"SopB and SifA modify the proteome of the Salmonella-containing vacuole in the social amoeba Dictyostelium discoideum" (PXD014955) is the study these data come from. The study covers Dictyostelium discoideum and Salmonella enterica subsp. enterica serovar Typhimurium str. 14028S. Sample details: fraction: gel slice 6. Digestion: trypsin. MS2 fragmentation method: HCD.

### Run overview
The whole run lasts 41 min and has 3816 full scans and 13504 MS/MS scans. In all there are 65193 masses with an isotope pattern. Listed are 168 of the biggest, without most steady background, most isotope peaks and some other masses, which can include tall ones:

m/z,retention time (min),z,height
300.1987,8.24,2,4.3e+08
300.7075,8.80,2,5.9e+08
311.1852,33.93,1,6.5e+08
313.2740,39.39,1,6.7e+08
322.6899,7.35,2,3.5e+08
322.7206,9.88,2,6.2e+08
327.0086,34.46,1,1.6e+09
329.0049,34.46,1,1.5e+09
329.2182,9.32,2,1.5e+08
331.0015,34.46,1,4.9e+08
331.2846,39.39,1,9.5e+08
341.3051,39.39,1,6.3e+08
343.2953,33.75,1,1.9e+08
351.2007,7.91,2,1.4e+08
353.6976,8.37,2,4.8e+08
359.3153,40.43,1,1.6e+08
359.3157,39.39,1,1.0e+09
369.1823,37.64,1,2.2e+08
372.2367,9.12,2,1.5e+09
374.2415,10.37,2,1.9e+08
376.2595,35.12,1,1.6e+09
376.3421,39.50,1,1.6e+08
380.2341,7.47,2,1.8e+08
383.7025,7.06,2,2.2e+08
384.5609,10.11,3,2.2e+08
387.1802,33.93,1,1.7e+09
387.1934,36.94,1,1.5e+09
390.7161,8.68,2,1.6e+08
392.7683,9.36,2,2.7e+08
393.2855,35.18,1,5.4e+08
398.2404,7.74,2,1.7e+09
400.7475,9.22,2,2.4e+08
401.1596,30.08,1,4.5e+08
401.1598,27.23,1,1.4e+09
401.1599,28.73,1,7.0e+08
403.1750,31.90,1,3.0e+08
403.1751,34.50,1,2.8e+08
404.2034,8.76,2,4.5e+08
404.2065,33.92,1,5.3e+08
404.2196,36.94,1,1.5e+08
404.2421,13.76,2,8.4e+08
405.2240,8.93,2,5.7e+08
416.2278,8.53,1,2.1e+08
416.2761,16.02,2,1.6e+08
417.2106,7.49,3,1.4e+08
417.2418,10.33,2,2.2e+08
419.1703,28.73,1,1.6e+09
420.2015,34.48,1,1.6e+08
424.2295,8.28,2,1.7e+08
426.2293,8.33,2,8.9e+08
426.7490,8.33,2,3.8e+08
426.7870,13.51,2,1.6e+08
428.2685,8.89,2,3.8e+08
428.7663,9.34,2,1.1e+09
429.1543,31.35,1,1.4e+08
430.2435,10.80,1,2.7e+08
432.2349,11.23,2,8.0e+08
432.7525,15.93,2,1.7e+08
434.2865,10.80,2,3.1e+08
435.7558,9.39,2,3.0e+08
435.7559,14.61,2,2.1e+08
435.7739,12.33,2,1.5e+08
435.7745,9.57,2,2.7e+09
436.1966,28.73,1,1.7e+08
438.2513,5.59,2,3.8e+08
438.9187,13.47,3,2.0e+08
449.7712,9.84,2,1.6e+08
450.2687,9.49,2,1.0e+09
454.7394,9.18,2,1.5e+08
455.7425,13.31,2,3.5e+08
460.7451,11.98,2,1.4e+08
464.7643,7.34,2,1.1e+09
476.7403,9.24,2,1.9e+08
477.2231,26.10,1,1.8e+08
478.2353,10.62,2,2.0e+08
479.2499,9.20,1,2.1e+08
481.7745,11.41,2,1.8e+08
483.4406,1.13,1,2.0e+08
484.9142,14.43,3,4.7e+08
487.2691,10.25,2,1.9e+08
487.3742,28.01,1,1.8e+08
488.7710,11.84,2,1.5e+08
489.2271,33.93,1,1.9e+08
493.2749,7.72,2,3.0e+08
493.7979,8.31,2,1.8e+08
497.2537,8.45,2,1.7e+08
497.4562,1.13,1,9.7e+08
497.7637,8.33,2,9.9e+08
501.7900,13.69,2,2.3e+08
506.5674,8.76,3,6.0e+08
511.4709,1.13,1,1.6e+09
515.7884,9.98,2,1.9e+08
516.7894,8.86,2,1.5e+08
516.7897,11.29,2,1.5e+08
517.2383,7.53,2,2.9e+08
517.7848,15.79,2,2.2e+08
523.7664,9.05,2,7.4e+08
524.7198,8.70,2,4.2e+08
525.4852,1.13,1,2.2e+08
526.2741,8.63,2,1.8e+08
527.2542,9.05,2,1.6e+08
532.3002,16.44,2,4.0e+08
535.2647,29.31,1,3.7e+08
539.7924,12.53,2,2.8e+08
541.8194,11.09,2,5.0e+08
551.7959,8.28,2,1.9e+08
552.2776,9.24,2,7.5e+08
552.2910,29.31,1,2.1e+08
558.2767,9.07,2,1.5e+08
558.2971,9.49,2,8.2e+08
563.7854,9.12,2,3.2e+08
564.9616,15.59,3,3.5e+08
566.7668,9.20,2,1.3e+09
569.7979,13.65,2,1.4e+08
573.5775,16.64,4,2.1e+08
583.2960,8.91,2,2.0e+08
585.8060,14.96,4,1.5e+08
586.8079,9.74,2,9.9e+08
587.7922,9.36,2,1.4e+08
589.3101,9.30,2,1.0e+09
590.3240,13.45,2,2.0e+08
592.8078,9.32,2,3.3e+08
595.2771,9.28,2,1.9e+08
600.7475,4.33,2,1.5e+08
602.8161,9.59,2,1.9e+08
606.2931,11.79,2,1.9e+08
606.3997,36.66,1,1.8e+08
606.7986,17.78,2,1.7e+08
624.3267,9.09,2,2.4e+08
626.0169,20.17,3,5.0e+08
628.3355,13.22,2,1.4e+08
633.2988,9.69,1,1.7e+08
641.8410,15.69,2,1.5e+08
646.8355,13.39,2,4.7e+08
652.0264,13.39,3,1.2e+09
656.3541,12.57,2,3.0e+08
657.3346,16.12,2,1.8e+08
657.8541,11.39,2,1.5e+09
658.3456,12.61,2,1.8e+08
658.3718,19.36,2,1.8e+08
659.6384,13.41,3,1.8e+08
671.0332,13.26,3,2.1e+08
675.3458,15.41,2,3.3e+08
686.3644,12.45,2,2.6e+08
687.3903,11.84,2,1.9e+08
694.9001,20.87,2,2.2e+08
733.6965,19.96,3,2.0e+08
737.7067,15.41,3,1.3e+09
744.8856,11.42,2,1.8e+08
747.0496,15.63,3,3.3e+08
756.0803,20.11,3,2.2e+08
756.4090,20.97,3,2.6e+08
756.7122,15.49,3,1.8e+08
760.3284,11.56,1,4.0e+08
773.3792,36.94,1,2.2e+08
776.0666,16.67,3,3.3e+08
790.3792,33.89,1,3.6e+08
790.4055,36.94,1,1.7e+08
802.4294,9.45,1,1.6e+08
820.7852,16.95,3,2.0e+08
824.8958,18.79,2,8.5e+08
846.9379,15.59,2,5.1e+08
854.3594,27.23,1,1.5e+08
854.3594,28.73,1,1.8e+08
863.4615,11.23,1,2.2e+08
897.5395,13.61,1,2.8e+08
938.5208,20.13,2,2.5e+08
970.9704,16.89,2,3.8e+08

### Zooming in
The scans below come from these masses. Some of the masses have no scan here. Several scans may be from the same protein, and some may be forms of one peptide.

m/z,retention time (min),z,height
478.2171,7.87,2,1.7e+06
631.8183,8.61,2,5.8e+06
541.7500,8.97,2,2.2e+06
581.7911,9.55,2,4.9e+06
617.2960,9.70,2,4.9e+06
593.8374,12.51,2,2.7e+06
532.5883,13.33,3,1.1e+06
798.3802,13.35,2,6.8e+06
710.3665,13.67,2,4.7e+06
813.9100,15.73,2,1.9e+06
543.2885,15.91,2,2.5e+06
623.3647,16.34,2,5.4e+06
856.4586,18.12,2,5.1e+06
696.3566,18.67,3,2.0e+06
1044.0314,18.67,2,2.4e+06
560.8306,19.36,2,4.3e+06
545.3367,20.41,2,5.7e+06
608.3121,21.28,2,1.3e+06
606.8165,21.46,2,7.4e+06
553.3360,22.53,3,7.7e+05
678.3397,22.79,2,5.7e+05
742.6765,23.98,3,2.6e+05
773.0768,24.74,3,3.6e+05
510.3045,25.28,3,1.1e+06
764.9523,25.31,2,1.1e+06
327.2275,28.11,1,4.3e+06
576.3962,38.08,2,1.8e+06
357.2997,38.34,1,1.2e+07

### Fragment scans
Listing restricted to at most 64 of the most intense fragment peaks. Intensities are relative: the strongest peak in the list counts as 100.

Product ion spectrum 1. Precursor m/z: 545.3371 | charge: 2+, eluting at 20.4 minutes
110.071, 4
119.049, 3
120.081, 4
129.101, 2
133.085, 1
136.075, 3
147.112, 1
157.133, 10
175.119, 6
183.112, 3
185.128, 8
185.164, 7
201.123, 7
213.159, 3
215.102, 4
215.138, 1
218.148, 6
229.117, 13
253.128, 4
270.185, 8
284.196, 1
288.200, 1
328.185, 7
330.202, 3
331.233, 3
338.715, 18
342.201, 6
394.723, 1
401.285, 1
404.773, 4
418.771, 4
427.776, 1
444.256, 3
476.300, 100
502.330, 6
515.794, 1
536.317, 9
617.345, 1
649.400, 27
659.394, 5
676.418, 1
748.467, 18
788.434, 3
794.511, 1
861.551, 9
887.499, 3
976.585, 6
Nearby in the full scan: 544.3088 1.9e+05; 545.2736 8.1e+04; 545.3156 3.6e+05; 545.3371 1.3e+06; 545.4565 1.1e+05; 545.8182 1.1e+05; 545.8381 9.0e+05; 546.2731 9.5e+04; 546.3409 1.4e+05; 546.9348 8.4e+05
Leading candidate: LDIVFTLIR 0.99
Identified fragments: 120.081 = imm. F, 175.119 = y1, 201.123 = a2, 229.117 = b2, 288.200 = y2, 328.185 = internal DIV, 342.201 = b3, 401.285 = y3, 502.330 = y4, 649.400 = y5, 748.467 = y6, 861.551 = y7, 976.585 = y8

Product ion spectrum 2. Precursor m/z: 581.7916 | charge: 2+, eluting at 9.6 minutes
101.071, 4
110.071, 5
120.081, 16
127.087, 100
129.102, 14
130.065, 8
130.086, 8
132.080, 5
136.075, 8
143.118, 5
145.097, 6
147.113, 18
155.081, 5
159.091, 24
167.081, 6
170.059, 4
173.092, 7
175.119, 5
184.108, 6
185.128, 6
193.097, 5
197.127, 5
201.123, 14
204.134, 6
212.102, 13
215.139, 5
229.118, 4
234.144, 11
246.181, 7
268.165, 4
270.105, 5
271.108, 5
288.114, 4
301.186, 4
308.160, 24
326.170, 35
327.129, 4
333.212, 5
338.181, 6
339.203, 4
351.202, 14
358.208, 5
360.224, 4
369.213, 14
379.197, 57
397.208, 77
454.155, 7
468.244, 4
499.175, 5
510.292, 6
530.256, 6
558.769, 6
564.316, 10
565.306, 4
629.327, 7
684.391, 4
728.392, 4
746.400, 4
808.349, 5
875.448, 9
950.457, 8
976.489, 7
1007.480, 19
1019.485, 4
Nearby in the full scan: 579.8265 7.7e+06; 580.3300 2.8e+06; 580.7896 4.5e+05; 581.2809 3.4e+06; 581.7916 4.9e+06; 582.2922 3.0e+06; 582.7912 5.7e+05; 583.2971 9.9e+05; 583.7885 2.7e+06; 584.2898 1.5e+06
Leading candidate: WTEDQGLVSK 0.90
Identified fragments: 101.071 = imm. Q, 129.102 = y1-H2O, 130.086 = y1-NH3, 147.113 = y1, 159.091 = imm. W, 234.144 = y2, 333.212 = y3, 728.392 = y7-H2O, 746.400 = y7, 875.448 = y8, 976.489 = y9

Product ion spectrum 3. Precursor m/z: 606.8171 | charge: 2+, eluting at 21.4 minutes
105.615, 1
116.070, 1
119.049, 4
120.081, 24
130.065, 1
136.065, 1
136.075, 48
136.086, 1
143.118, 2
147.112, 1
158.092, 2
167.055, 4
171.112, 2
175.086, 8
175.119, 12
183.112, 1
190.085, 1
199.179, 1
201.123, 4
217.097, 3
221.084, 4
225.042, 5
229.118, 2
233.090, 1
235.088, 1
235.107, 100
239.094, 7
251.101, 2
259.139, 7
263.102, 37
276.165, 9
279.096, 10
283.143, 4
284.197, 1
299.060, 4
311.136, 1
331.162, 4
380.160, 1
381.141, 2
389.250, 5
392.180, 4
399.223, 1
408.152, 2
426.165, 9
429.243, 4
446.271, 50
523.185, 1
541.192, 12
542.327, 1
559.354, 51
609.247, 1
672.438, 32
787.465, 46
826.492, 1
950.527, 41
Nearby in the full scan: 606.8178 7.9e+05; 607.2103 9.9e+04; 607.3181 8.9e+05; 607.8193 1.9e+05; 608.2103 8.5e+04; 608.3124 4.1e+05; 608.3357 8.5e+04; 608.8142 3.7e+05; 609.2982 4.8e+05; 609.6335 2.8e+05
Leading candidate: DFYDILGITR 0.99
Identified fragments: 120.081 = imm. F, 136.075 = imm. Y, 143.118 = internal LG-CO, 158.092 = y1-NH3, 171.112 = internal LG, 175.119 = y1, 201.123 = internal DI-CO, 229.118 = internal DI, 235.107 = a2, 251.101 = internal YD-CO, 259.139 = y2-NH3, 263.102 = b2, 276.165 = y2, 279.096 = internal YD, 283.143 = internal FY-CO, 284.197 = internal ILG, 311.136 = internal FY, 389.250 = y3, 392.180 = internal YDI, 399.223 = internal DILG, 408.152 = b3-H2O, 426.165 = b3, 429.243 = y4-NH3, 446.271 = y4, 523.185 = b4-H2O, 541.192 = b4, 542.327 = y5-NH3, 559.354 = y5, 672.438 = y6, 787.465 = y7, 950.527 = y8

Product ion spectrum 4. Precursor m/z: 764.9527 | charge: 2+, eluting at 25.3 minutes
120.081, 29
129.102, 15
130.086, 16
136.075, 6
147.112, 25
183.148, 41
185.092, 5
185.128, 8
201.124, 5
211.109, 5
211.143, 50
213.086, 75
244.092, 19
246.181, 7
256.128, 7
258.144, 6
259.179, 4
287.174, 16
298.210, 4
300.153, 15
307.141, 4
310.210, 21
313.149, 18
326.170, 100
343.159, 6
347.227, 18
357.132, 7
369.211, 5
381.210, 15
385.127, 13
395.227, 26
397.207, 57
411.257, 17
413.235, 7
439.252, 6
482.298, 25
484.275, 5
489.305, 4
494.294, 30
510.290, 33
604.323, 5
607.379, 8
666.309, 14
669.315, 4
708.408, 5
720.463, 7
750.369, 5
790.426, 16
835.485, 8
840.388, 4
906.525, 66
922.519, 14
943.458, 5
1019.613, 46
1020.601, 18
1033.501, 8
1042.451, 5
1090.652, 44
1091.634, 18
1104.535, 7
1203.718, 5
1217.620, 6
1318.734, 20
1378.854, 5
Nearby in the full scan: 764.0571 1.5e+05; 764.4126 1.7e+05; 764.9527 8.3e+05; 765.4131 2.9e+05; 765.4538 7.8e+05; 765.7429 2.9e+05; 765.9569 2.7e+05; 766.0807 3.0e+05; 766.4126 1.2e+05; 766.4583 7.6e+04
Leading candidate: LPDLAIADLIFTVK 0.99
Identified fragments: 120.081 = imm. F, 129.102 = y1-H2O, 130.086 = y1-NH3, 147.112 = y1, 183.148 = a2, 185.092 = internal PD-CO, 185.128 = internal LA, 201.124 = internal TV, 211.143 = b2, 213.086 = internal PD, 246.181 = y2, 298.210 = internal LAI, 300.153 = internal DLA, 326.170 = b3, 347.227 = y3, 397.207 = internal PDLA, 411.257 = a4, 413.235 = internal DLAI, 439.252 = b4, 482.298 = a5, 494.294 = y4, 510.290 = b5, 607.379 = y5, 708.408 = y13 2+, 720.463 = y6, 835.485 = y7, 906.525 = y8, 922.519 = b9, 1019.613 = y9, 1090.652 = y10

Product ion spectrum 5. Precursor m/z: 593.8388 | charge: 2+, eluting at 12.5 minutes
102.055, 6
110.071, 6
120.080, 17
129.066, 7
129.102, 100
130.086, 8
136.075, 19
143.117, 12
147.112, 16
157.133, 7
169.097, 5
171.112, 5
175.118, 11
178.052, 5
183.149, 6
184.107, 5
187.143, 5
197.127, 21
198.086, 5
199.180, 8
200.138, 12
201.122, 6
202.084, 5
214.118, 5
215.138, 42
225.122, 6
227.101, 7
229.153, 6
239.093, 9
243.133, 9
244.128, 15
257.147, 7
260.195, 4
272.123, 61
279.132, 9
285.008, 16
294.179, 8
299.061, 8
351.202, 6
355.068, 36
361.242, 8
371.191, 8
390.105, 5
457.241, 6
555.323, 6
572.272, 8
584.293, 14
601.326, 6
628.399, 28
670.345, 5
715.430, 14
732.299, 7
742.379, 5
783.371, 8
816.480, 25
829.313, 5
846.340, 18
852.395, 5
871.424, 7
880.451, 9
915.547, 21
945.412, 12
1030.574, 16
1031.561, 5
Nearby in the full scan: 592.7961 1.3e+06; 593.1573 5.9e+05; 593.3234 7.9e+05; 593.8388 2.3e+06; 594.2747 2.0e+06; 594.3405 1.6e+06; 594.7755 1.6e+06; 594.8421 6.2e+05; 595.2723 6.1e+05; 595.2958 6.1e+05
Leading candidate: (cam)-VDVTSPGLTIK 0.80
Identified fragments: 129.102 = a1, 130.086 = y1-NH3, 143.117 = internal GL-CO, 147.112 = y1, 171.112 = internal GL, 187.143 = internal LT-CO, 197.127 = internal LT-H2O, 201.122 = internal VT, 215.138 = internal LT, 244.128 = a2, 260.195 = y2, 272.123 = b2, 361.242 = y3, 371.191 = b3, 628.399 = y6, 715.430 = y7, 816.480 = y8, 915.547 = y9, 1030.574 = y10

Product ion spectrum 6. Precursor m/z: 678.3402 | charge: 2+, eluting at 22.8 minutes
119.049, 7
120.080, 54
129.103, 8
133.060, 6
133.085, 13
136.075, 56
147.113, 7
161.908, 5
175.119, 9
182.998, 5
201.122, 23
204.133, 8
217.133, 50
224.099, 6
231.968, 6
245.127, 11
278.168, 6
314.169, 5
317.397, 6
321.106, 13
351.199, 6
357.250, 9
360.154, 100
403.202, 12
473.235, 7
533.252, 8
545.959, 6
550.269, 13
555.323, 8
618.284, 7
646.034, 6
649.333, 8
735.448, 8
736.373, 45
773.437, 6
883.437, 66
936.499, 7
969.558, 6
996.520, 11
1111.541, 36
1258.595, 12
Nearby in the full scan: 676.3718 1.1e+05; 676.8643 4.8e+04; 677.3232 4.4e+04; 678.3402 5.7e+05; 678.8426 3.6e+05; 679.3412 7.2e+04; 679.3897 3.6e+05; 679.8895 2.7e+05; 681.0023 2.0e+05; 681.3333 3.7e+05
Leading candidate: PFDIFSVFGGGGR 0.99
Identified fragments: 120.080 = imm. F, 175.119 = y1, 217.133 = a2, 245.127 = b2, 360.154 = b3, 403.202 = y5, 473.235 = b4, 550.269 = y6, 649.333 = y7, 736.373 = y8, 883.437 = y9, 996.520 = y10, 1111.541 = y11

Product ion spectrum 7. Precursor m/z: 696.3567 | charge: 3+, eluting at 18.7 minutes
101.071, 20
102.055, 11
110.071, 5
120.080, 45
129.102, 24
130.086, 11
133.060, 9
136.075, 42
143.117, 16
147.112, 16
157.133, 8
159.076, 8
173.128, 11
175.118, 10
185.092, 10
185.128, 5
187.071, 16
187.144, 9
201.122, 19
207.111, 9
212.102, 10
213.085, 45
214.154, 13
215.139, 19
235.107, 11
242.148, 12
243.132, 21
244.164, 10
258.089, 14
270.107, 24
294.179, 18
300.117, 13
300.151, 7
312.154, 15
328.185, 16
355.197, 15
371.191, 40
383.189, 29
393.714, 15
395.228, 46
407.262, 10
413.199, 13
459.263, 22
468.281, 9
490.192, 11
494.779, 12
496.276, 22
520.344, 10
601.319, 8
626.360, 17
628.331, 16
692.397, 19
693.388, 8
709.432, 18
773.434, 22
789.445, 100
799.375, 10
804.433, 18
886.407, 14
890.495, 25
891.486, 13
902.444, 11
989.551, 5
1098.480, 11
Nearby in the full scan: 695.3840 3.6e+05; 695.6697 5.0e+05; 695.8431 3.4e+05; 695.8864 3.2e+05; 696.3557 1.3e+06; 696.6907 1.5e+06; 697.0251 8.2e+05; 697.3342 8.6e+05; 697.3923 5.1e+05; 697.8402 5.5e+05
Leading candidate: LEQLGEESPDVTPGDIIFK 0.99
Identified fragments: 101.071 = imm. Q, 102.055 = imm. E, 120.080 = imm. F, 129.102 = y1-H2O, 130.086 = y1-NH3, 147.112 = y1, 215.139 = a2, 243.132 = b2, 270.107 = internal PGD, 294.179 = y2, 300.117 = internal SPD, 300.151 = internal LGE, 312.154 = internal PDV, 355.197 = internal VTPG, 371.191 = b3, 383.189 = internal PGDI, 395.228 = y7 2+, 407.262 = y3, 413.199 = internal PDVT, 496.276 = internal PGDII, 520.344 = y4, 601.319 = y11 2+, 692.397 = y6, 789.445 = y7, 799.375 = b7, 886.407 = b8, 890.495 = y8, 989.551 = y9, 1098.480 = b10

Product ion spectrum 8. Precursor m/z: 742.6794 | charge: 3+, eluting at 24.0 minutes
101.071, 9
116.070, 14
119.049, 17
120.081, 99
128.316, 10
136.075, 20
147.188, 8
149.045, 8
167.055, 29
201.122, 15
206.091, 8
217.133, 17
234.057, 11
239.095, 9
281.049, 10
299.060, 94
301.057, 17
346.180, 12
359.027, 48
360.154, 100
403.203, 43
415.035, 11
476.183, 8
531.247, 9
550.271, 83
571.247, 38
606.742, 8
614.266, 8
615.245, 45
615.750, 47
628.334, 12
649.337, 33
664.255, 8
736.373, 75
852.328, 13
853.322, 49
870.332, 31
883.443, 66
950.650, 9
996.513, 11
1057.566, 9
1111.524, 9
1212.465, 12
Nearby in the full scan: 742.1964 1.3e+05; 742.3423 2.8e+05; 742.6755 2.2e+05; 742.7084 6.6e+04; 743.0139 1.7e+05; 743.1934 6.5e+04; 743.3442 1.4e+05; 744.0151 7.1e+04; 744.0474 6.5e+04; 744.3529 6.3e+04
Leading candidate: QNHGGGGFDPFDIFSVFGGGGR with an M+1 precursor 0.90
Identified fragments: 101.071 = a1, 120.081 = imm. F, 239.095 = b5-NH3 2+, 346.180 = y4, 360.154 = internal FDP, 403.203 = y5, 550.271 = y6, 606.742 = b12-NH3 2+, 615.245 = b12 2+, 615.750 = b12 2+ isotope, 649.337 = y7, 736.373 = y8, 852.328 = b9-H2O, 853.322 = b9-NH3, 870.332 = b9, 883.443 = y9, 996.513 = y10, 1111.524 = y11, 1212.465 = b12-NH3

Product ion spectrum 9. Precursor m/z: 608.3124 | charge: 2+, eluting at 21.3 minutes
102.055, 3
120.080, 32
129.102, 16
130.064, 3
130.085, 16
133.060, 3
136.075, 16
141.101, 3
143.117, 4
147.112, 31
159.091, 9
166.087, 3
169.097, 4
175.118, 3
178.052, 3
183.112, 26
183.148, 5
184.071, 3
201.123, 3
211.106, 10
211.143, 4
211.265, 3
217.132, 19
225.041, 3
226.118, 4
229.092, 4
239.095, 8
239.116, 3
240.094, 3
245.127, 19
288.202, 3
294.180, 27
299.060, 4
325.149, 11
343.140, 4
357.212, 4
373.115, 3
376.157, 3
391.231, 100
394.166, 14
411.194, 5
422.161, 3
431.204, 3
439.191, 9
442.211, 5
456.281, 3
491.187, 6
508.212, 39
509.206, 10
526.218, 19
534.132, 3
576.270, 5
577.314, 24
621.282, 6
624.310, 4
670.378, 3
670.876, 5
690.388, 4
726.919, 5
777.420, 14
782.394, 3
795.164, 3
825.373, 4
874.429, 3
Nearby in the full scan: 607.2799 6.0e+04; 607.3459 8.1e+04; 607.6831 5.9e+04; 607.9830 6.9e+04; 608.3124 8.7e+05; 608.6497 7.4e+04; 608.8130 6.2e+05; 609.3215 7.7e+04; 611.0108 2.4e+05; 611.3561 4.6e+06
Leading candidate: (pyro)-QVNNSLWPFK 0.99
Identified fragments: 120.080 = imm. F, 129.102 = y1-H2O, 130.085 = y1-NH3, 147.112 = y1, 159.091 = imm. W, 183.112 = a2, 201.123 = internal SL, 211.106 = b2, 217.132 = internal PF-CO, 229.092 = internal NN, 245.127 = internal PF, 294.180 = y2, 325.149 = b3, 391.231 = y3, 411.194 = a4, 422.161 = b4-NH3, 431.204 = internal WPF, 439.191 = b4, 508.212 = b5-H2O, 526.218 = b5, 577.314 = y4, 690.388 = y5, 777.420 = y6, 825.373 = b7, 874.429 = y7-NH3

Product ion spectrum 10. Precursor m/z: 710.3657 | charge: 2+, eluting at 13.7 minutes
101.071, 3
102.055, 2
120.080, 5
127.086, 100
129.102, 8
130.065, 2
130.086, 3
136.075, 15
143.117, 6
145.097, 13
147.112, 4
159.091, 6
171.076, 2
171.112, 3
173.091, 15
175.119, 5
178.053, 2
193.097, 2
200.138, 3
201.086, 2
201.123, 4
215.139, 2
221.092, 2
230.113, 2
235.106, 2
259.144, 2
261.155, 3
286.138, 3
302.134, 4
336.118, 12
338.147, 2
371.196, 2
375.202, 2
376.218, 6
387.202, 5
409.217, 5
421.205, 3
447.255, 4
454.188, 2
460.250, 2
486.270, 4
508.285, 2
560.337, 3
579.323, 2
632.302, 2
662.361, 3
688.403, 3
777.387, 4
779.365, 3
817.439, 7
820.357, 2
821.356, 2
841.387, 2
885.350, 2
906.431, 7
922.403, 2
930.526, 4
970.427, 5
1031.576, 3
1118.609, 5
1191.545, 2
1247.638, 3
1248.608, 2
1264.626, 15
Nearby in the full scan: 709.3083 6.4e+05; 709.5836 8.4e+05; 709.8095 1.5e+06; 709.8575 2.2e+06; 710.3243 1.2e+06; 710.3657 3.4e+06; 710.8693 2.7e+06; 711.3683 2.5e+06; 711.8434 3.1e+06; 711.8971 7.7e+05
Leading candidate: TAESTLEQLATQK 0.90
Identified fragments: 101.071 = imm. Q, 102.055 = imm. E, 129.102 = y1-H2O, 130.086 = y1-NH3, 145.097 = a2, 147.112 = y1, 173.091 = b2, 302.134 = b3, 376.218 = y3, 409.217 = y7 2+, 447.255 = y4, 560.337 = y5, 688.403 = y6, 817.439 = y7, 930.526 = y8, 1031.576 = y9, 1118.609 = y10, 1247.638 = y11

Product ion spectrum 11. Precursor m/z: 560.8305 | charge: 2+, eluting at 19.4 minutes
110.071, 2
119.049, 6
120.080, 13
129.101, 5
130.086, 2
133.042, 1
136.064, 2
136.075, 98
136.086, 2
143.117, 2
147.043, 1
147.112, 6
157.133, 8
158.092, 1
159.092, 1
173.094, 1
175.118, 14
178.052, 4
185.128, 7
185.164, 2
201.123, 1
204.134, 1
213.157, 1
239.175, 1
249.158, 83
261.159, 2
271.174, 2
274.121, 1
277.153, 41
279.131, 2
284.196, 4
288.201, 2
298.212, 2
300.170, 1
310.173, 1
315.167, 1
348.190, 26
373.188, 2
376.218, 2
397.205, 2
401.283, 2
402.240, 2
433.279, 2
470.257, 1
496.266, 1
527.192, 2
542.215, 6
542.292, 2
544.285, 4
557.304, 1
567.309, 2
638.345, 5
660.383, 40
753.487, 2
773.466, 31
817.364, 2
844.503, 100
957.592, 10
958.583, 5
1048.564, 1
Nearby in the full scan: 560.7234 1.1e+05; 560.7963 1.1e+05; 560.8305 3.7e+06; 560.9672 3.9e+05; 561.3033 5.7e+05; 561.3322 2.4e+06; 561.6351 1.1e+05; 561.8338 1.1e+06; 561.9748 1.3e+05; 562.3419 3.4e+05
Leading candidate: YLALVC(cam)LLR 0.99
Identified fragments: 133.042 = imm. C(cam), 136.075 = imm. Y, 157.133 = internal LA-CO, 158.092 = y1-NH3, 175.118 = y1, 185.128 = internal LA, 185.164 = internal LV-CO, 213.157 = internal LV, 249.158 = a2, 271.174 = y2-NH3, 274.121 = internal C(cam)L, 277.153 = b2, 284.196 = internal ALV, 288.201 = y2, 298.212 = internal LAL, 348.190 = b3, 373.188 = internal LVC(cam), 401.283 = y3, 544.285 = y4-NH3, 660.383 = y5, 773.466 = y6, 844.503 = y7, 957.592 = y8

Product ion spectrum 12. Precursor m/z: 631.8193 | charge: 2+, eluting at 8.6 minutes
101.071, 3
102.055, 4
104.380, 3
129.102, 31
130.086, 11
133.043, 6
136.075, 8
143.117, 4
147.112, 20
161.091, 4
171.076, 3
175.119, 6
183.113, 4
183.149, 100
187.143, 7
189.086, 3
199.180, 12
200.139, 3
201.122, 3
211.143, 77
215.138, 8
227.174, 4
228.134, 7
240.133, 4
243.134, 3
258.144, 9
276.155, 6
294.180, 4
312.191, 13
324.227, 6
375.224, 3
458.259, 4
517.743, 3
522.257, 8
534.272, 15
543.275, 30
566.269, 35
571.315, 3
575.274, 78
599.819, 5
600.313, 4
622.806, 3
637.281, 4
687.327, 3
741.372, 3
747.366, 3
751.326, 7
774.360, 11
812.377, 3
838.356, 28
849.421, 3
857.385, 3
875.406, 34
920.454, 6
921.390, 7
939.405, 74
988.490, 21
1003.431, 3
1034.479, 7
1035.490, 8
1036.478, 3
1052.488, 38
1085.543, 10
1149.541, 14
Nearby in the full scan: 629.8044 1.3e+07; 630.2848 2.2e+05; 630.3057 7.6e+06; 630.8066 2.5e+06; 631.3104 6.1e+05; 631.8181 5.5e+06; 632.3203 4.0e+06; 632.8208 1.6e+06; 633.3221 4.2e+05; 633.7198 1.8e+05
Leading candidate: IPLTSNDM(ox)VEK 0.99
Identified fragments: 102.055 = imm. E, 129.102 = y1-H2O, 130.086 = y1-NH3, 147.112 = y1, 161.091 = internal TS-CO, 171.076 = internal TS-H2O, 183.149 = a2, 187.143 = internal LT-CO, 189.086 = internal TS, 211.143 = b2, 215.138 = internal LT, 258.144 = y2-H2O, 276.155 = y2, 294.180 = internal PLT-H2O, 312.191 = internal PLT, 324.227 = b3, 375.224 = y3, 458.259 = y4-CH4SO, 517.743 = y9-H2O 2+, 522.257 = y4, 543.275 = y10-CH4SO 2+, 566.269 = y10-H2O 2+, 575.274 = y10 2+, 599.819 = precursor-CH4SO 2+, 622.806 = precursor-H2O 2+, 637.281 = y5, 687.327 = y6-CH4SO, 741.372 = b7, 751.326 = y6, 774.360 = y7-CH4SO, 838.356 = y7, 875.406 = y8-CH4SO, 921.390 = y8-H2O, 939.405 = y8, 988.490 = y9-CH4SO, 1034.479 = y9-H2O, 1035.490 = y9-H2O isotope, 1052.488 = y9, 1085.543 = y10-CH4SO, 1149.541 = y10

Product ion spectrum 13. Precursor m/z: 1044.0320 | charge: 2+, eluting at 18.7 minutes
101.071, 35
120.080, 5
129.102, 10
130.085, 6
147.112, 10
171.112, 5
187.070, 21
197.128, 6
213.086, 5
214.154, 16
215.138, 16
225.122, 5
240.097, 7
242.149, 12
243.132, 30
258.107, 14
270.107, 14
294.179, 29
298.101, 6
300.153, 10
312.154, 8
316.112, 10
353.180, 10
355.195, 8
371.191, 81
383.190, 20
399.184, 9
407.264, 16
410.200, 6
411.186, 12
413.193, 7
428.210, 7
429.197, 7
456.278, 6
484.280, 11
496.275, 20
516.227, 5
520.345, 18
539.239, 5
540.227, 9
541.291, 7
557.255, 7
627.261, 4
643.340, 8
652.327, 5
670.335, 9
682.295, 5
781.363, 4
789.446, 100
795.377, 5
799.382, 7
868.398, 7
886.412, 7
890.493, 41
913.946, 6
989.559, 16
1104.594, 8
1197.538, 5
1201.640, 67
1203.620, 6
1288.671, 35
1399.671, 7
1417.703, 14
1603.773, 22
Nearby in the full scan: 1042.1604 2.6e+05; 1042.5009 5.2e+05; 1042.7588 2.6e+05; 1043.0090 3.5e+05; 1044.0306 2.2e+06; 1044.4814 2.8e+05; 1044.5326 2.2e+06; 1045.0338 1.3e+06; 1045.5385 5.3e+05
The same neutral mass as scan 7, at another charge and at about the same time. Shared peaks include scan 7's b8, y1, y2, y3, y4, y7, y8 and y9.
Leading candidate: LEQLGEESPDVTPGDIIFK 0.99
Identified fragments: 101.071 = imm. Q, 120.080 = imm. F, 129.102 = y1-H2O, 130.085 = y1-NH3, 147.112 = y1, 171.112 = internal LG, 187.070 = internal GE, 213.086 = internal PD, 214.154 = internal QL-CO, 215.138 = a2, 225.122 = b2-H2O, 240.097 = internal EQ-H2O, 242.149 = internal QL, 243.132 = b2, 258.107 = internal EQ, 270.107 = internal PGD, 294.179 = y2, 298.101 = internal GEE-H2O, 300.153 = internal LGE, 312.154 = internal PDV, 316.112 = internal GEE, 353.180 = b3-H2O, 355.195 = internal VTPG, 371.191 = b3, 383.190 = internal PGDI, 399.184 = internal SPDV, 407.264 = y3, 428.210 = internal EQLG, 429.197 = internal LGEE, 496.275 = internal PGDII, 520.345 = y4, 541.291 = b5, 643.340 = internal PGDIIF, 652.327 = b6-H2O, 670.335 = b6, 781.363 = b7-H2O, 789.446 = y7, 799.382 = b7, 868.398 = b8-H2O, 886.412 = b8, 890.493 = y8, 913.946 = y17-H2O 2+, 989.559 = y9, 1104.594 = y10, 1201.640 = y11, 1288.671 = y12, 1417.703 = y13, 1603.773 = y15

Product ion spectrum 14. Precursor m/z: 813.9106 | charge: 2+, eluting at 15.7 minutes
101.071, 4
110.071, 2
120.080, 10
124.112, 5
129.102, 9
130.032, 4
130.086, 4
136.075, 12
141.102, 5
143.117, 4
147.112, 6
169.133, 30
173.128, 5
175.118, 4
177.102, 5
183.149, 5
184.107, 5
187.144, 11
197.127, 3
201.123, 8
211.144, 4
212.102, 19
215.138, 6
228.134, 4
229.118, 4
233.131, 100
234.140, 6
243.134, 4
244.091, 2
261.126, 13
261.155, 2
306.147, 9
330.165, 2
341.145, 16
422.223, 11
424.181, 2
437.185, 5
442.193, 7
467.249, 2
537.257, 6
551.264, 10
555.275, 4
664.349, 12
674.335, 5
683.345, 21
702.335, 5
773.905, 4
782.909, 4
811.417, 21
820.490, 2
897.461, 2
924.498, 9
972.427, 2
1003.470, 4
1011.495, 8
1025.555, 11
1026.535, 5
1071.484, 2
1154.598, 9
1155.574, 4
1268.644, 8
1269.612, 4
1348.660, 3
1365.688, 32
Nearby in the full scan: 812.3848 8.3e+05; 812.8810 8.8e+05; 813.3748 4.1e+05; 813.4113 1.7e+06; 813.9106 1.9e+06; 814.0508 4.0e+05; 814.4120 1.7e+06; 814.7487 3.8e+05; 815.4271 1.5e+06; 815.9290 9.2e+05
Leading candidate: M(ox)LPNETLFLESTSK with an M+1 precursor 0.99
Identified fragments: 120.080 = imm. F, 129.102 = y1-H2O, 130.086 = y1-NH3, 147.112 = y1, 183.149 = internal LP-CO, 184.107 = internal PN-CO, 187.144 = internal TL-CO, 197.127 = b2-CH4SO, 211.144 = internal LP, 212.102 = internal PN, 215.138 = internal TL, 233.131 = a2, 234.140 = y2, 243.134 = internal LE, 244.091 = internal NE, 261.126 = b2, 330.165 = internal LES, 341.145 = internal PNE, 422.223 = y4, 442.193 = internal PNET, 551.264 = y5, 555.275 = internal PNETL, 664.349 = y6, 674.335 = y12-H2O 2+, 683.345 = y12 2+, 811.417 = y7, 924.498 = y8, 1025.555 = y9, 1154.598 = y10, 1268.644 = y11, 1348.660 = y12-NH3, 1365.688 = y12

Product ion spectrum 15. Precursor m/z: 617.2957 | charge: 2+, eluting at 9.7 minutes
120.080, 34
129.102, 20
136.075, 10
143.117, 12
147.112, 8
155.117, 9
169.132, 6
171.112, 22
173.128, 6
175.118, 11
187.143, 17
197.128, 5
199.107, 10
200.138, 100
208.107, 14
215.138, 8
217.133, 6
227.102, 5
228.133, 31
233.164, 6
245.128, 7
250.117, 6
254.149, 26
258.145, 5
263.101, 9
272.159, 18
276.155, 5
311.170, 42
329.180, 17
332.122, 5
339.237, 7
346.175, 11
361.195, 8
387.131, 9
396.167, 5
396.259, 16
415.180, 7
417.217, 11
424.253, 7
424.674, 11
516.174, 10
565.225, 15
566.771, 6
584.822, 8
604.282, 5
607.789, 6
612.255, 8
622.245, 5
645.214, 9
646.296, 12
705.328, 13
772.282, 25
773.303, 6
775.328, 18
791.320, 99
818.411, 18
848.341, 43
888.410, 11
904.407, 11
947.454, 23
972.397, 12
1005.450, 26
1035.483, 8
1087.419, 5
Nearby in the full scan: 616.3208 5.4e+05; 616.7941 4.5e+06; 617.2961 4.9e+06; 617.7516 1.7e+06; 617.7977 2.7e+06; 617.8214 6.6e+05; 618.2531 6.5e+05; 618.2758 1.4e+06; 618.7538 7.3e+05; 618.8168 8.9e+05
Leading candidate: TPFLQ(deam)GGDAGNR 0.95
Identified fragments: 120.080 = imm. F, 171.112 = a2, 175.118 = y1, 199.107 = b2, 346.175 = b3, 417.217 = y4, 566.771 = y11 2+, 775.328 = y8, 888.410 = b9, 1035.483 = y10

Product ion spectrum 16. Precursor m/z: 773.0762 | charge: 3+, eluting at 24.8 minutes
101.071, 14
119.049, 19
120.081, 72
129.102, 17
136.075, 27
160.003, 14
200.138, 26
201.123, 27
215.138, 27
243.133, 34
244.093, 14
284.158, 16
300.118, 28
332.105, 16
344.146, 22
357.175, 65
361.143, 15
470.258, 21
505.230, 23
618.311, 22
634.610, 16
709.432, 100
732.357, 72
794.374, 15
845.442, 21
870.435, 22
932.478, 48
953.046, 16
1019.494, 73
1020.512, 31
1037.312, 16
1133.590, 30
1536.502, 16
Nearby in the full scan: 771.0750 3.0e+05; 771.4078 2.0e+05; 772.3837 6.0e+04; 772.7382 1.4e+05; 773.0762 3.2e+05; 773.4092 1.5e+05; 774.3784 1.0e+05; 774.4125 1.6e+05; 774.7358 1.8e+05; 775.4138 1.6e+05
Leading candidate: LENLLSTIEGNLSSLNLESNR with an M+1 precursor 0.90
Identified fragments: 201.123 = internal LS, 215.138 = a2, 243.133 = b2, 244.093 = internal EN, 357.175 = b3, 470.258 = b4, 505.230 = y4, 618.311 = y5, 732.357 = y6, 845.442 = y7, 932.478 = y8, 1019.494 = y9

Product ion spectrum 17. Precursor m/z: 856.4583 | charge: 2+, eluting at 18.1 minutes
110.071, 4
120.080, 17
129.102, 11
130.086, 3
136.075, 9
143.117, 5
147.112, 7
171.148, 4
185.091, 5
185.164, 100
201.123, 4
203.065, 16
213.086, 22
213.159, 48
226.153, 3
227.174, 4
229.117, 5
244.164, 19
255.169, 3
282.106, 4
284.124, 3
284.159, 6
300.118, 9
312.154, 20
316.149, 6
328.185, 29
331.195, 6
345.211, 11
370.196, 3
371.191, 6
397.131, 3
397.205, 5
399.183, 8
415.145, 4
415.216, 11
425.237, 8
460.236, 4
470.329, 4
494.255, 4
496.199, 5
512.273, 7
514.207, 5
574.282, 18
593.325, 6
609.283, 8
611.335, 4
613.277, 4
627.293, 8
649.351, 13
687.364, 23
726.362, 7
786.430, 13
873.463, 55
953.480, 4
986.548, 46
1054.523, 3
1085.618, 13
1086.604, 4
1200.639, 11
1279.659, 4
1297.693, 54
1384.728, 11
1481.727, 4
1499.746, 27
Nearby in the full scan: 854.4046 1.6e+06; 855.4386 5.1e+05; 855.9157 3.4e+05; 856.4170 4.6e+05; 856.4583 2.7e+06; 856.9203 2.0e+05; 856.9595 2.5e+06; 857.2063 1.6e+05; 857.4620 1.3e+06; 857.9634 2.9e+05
Leading candidate: VIDSPDVLSVINDTPK 0.99
Identified fragments: 129.102 = y1-H2O, 130.086 = y1-NH3, 147.112 = y1, 185.091 = internal SP, 185.164 = a2, 201.123 = internal LS, 203.065 = internal DS, 213.086 = internal PD, 213.159 = b2, 226.153 = y2-H2O, 229.117 = internal ID, 244.164 = y2, 282.106 = internal DSP-H2O, 300.118 = internal DSP, 312.154 = internal PDV, 316.149 = internal IDS, 328.185 = b3, 345.211 = y3, 397.205 = b4-H2O, 399.183 = internal SPDV, 415.145 = internal DSPD, 415.216 = b4, 425.237 = internal PDVL, 460.236 = y4, 494.255 = b5-H2O, 512.273 = b5, 574.282 = y5, 609.283 = b6-H2O, 611.335 = internal PDVLSV, 627.293 = b6, 649.351 = y12 2+, 687.364 = y6, 726.362 = b7, 786.430 = y7, 873.463 = y8, 986.548 = y9, 1085.618 = y10, 1200.639 = y11, 1297.693 = y12, 1384.728 = y13, 1499.746 = y14

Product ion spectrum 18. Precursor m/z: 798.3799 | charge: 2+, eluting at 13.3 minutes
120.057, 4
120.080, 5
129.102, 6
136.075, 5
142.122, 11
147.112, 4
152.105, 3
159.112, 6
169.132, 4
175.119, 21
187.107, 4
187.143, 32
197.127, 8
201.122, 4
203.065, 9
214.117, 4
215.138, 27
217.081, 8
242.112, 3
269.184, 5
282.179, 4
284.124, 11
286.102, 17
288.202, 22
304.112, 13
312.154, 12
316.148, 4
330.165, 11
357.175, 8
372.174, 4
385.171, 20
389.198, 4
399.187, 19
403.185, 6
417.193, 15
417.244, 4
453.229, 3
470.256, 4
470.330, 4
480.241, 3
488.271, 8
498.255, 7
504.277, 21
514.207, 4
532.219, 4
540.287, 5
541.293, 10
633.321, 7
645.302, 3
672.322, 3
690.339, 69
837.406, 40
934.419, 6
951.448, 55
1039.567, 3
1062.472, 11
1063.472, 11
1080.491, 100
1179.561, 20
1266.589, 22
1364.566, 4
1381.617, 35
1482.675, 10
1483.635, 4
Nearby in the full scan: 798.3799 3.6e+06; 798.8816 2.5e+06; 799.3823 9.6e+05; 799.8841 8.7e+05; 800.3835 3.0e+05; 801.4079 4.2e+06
Leading candidate: ITDSVENFGESEIR 0.99
Identified fragments: 120.080 = imm. F, 159.112 = internal SV-CO, 175.119 = y1, 187.107 = internal SV, 187.143 = a2, 197.127 = b2-H2O, 203.065 = internal DS, 215.138 = b2, 217.081 = internal TD, 286.102 = internal TDS-H2O, 288.202 = y2, 304.112 = internal TDS, 312.154 = b3-H2O, 316.148 = internal SVE, 330.165 = b3, 389.198 = a4, 399.187 = b4-H2O, 417.193 = b4, 417.244 = y3, 498.255 = b5-H2O, 504.277 = y4, 633.321 = y5, 645.302 = b6, 672.322 = y6-H2O, 690.339 = y6, 837.406 = y7, 934.419 = y8-NH3, 951.448 = y8, 1062.472 = y9-H2O, 1063.472 = y9-NH3, 1080.491 = y9, 1179.561 = y10, 1266.589 = y11, 1381.617 = y12, 1482.675 = y13

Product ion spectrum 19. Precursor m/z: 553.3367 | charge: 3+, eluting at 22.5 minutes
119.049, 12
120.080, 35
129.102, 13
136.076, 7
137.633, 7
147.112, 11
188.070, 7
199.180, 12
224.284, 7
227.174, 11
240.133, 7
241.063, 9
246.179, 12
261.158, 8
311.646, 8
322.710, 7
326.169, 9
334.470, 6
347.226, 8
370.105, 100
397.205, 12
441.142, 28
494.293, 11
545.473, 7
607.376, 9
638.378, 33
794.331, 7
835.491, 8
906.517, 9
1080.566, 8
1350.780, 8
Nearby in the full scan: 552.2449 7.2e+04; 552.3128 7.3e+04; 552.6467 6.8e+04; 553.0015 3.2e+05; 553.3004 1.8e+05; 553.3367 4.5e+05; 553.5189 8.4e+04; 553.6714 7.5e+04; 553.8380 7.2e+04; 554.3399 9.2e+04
Leading candidate: KLPDLAIADLIFTVK with an M+1 precursor 0.99
Identified fragments: 120.080 = imm. F, 129.102 = y1-H2O, 147.112 = y1, 246.179 = y2, 326.169 = internal LPD, 347.226 = y3, 397.205 = internal PDLA, 494.293 = y4, 607.376 = y5, 638.378 = b6, 835.491 = y7, 906.517 = y8

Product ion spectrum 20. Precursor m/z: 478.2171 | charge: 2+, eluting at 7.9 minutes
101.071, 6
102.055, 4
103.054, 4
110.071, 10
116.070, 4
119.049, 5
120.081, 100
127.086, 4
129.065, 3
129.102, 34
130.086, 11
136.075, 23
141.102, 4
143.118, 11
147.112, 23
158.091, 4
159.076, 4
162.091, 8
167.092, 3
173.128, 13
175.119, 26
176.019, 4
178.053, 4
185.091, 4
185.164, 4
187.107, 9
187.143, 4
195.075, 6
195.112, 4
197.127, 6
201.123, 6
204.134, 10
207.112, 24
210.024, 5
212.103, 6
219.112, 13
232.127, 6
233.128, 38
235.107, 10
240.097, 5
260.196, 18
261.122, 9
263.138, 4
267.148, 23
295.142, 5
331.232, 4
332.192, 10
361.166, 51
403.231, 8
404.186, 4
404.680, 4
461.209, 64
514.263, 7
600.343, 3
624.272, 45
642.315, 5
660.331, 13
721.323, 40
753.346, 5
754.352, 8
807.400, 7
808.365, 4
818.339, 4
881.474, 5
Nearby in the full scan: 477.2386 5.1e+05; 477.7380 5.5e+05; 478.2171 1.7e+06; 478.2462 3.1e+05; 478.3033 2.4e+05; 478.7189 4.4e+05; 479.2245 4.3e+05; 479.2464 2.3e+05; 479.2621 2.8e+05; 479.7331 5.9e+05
Leading candidate: FSPYGGGDR 0.90
Identified fragments: 120.081 = imm. F, 136.075 = imm. Y, 158.091 = y1-NH3, 175.119 = y1, 185.091 = internal SP, 207.112 = a2, 233.128 = internal PY-CO, 235.107 = b2, 261.122 = internal PY, 361.166 = y7 2+, 404.186 = y4, 404.680 = y8 2+, 461.209 = y5, 624.272 = y6, 721.323 = y7, 808.365 = y8

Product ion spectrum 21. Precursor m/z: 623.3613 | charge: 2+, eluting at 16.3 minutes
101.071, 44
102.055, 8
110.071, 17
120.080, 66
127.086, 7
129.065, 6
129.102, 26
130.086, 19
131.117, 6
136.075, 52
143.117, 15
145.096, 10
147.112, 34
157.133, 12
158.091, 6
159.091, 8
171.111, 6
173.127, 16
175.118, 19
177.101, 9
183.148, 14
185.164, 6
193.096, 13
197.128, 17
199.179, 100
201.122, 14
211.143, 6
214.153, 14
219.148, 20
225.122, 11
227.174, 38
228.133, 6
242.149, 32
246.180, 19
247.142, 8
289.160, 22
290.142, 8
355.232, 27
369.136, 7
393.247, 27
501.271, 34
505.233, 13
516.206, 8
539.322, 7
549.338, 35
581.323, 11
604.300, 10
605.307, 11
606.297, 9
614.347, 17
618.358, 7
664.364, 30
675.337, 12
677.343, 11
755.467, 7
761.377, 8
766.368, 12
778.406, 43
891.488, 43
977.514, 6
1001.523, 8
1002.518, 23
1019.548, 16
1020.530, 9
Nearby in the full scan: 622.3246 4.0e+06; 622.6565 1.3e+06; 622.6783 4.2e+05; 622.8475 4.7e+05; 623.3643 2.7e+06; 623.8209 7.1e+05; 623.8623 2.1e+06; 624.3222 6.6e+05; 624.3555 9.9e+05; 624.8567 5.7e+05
Leading candidate: LLQLNN(deam)GVFVK 0.99
Identified fragments: 101.071 = imm. Q, 120.080 = imm. F, 129.102 = y1-H2O, 130.086 = y1-NH3, 147.112 = y1, 199.179 = a2, 214.153 = internal LQ-CO, 219.148 = internal VF-CO, 227.174 = b2, 228.133 = internal LN, 242.149 = internal LQ, 246.180 = y2, 247.142 = internal VF, 355.232 = b3, 393.247 = y3, 549.338 = y5, 664.364 = y6, 761.377 = y7-NH3, 778.406 = y7, 891.488 = y8, 1002.518 = y9-NH3, 1019.548 = y9

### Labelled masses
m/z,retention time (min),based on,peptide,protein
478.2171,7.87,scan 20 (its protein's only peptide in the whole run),FSPYGGGDR,tra2 (rests on one peptide)
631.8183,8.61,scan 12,IPLTSNDM(ox)VEK,rpl7
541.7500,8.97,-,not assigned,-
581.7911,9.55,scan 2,WTEDQGLVSK,psmD6
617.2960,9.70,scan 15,TPFLQ(deam)GGDAGNR,rpl7
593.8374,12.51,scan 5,(cam)-VDVTSPGLTIK (uncertain),"Heat shock protein DnaJ family protein (Q54SQ0), if the peptide is right"
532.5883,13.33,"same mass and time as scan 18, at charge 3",ITDSVENFGESEIR,psmD6
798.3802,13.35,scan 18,ITDSVENFGESEIR,psmD6
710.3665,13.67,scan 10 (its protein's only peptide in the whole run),TAESTLEQLATQK,vti1B (rests on one peptide)
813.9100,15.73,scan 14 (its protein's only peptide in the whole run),M(ox)LPNETLFLESTSK with an M+1 precursor,ragC (rests on one peptide)
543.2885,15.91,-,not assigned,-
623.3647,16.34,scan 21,LLQLNN(deam)GVFVK,rpl7
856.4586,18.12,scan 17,VIDSPDVLSVINDTPK,psmD6
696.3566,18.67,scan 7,LEQLGEESPDVTPGDIIFK,Heat shock protein DnaJ family protein (Q54SQ0)
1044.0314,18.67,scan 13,LEQLGEESPDVTPGDIIFK,Heat shock protein DnaJ family protein (Q54SQ0)
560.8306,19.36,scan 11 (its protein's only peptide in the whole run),YLALVC(cam)LLR,ragC (rests on one peptide)
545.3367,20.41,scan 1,LDIVFTLIR,psmD6
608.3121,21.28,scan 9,(pyro)-QVNNSLWPFK,rpl7
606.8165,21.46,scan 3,DFYDILGITR,Heat shock protein DnaJ family protein (Q54SQ0)
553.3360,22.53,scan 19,KLPDLAIADLIFTVK with an M+1 precursor,psmD6
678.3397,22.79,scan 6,PFDIFSVFGGGGR,Heat shock protein DnaJ family protein (Q54SQ0)
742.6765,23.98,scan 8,QNHGGGGFDPFDIFSVFGGGGR with an M+1 precursor,Heat shock protein DnaJ family protein (Q54SQ0)
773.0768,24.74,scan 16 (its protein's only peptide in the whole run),LENLLSTIEGNLSSLNLESNR with an M+1 precursor,vti1B (rests on one peptide)
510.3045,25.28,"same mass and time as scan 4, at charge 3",LPDLAIADLIFTVK,psmD6
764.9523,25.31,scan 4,LPDLAIADLIFTVK,psmD6
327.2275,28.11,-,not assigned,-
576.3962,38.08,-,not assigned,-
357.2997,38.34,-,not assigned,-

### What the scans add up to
- Scans 1, 2, 4, 17, 18 and 19: 6 peptides of 26S proteasome non-ATPase regulatory subunit 6 (psmD6, Q55C75). These scans cover residues 7-21, 56-65, 81-94, 131-139 and 233-248 of its 382 residues.
- Scans 3, 6, 7, 8 and 13: 4 peptides of Heat shock protein DnaJ family protein (DDB_G0282313, Q54SQ0). These scans cover residues 25-34, 93-114 and 244-262 of its 363 residues. Scan 5 may belong here too.
- Scans 9, 12, 15 and 21: 4 peptides of Large ribosomal subunit protein uL30 (rpl7, P11874). These scans cover residues 112-122, 165-175, 201-210 and 223-234 of its 246 residues.
- Scans 10 and 16: 2 peptides of V-SNARE family protein (vti1B, Q54R67). These scans cover residues 40-60 and 142-154 of its 269 residues.
- Scans 11 and 14: 2 peptides of Ras-related GTP-binding protein (ragC, Q54PK6). These scans cover residues 62-75 and 310-318 of its 360 residues.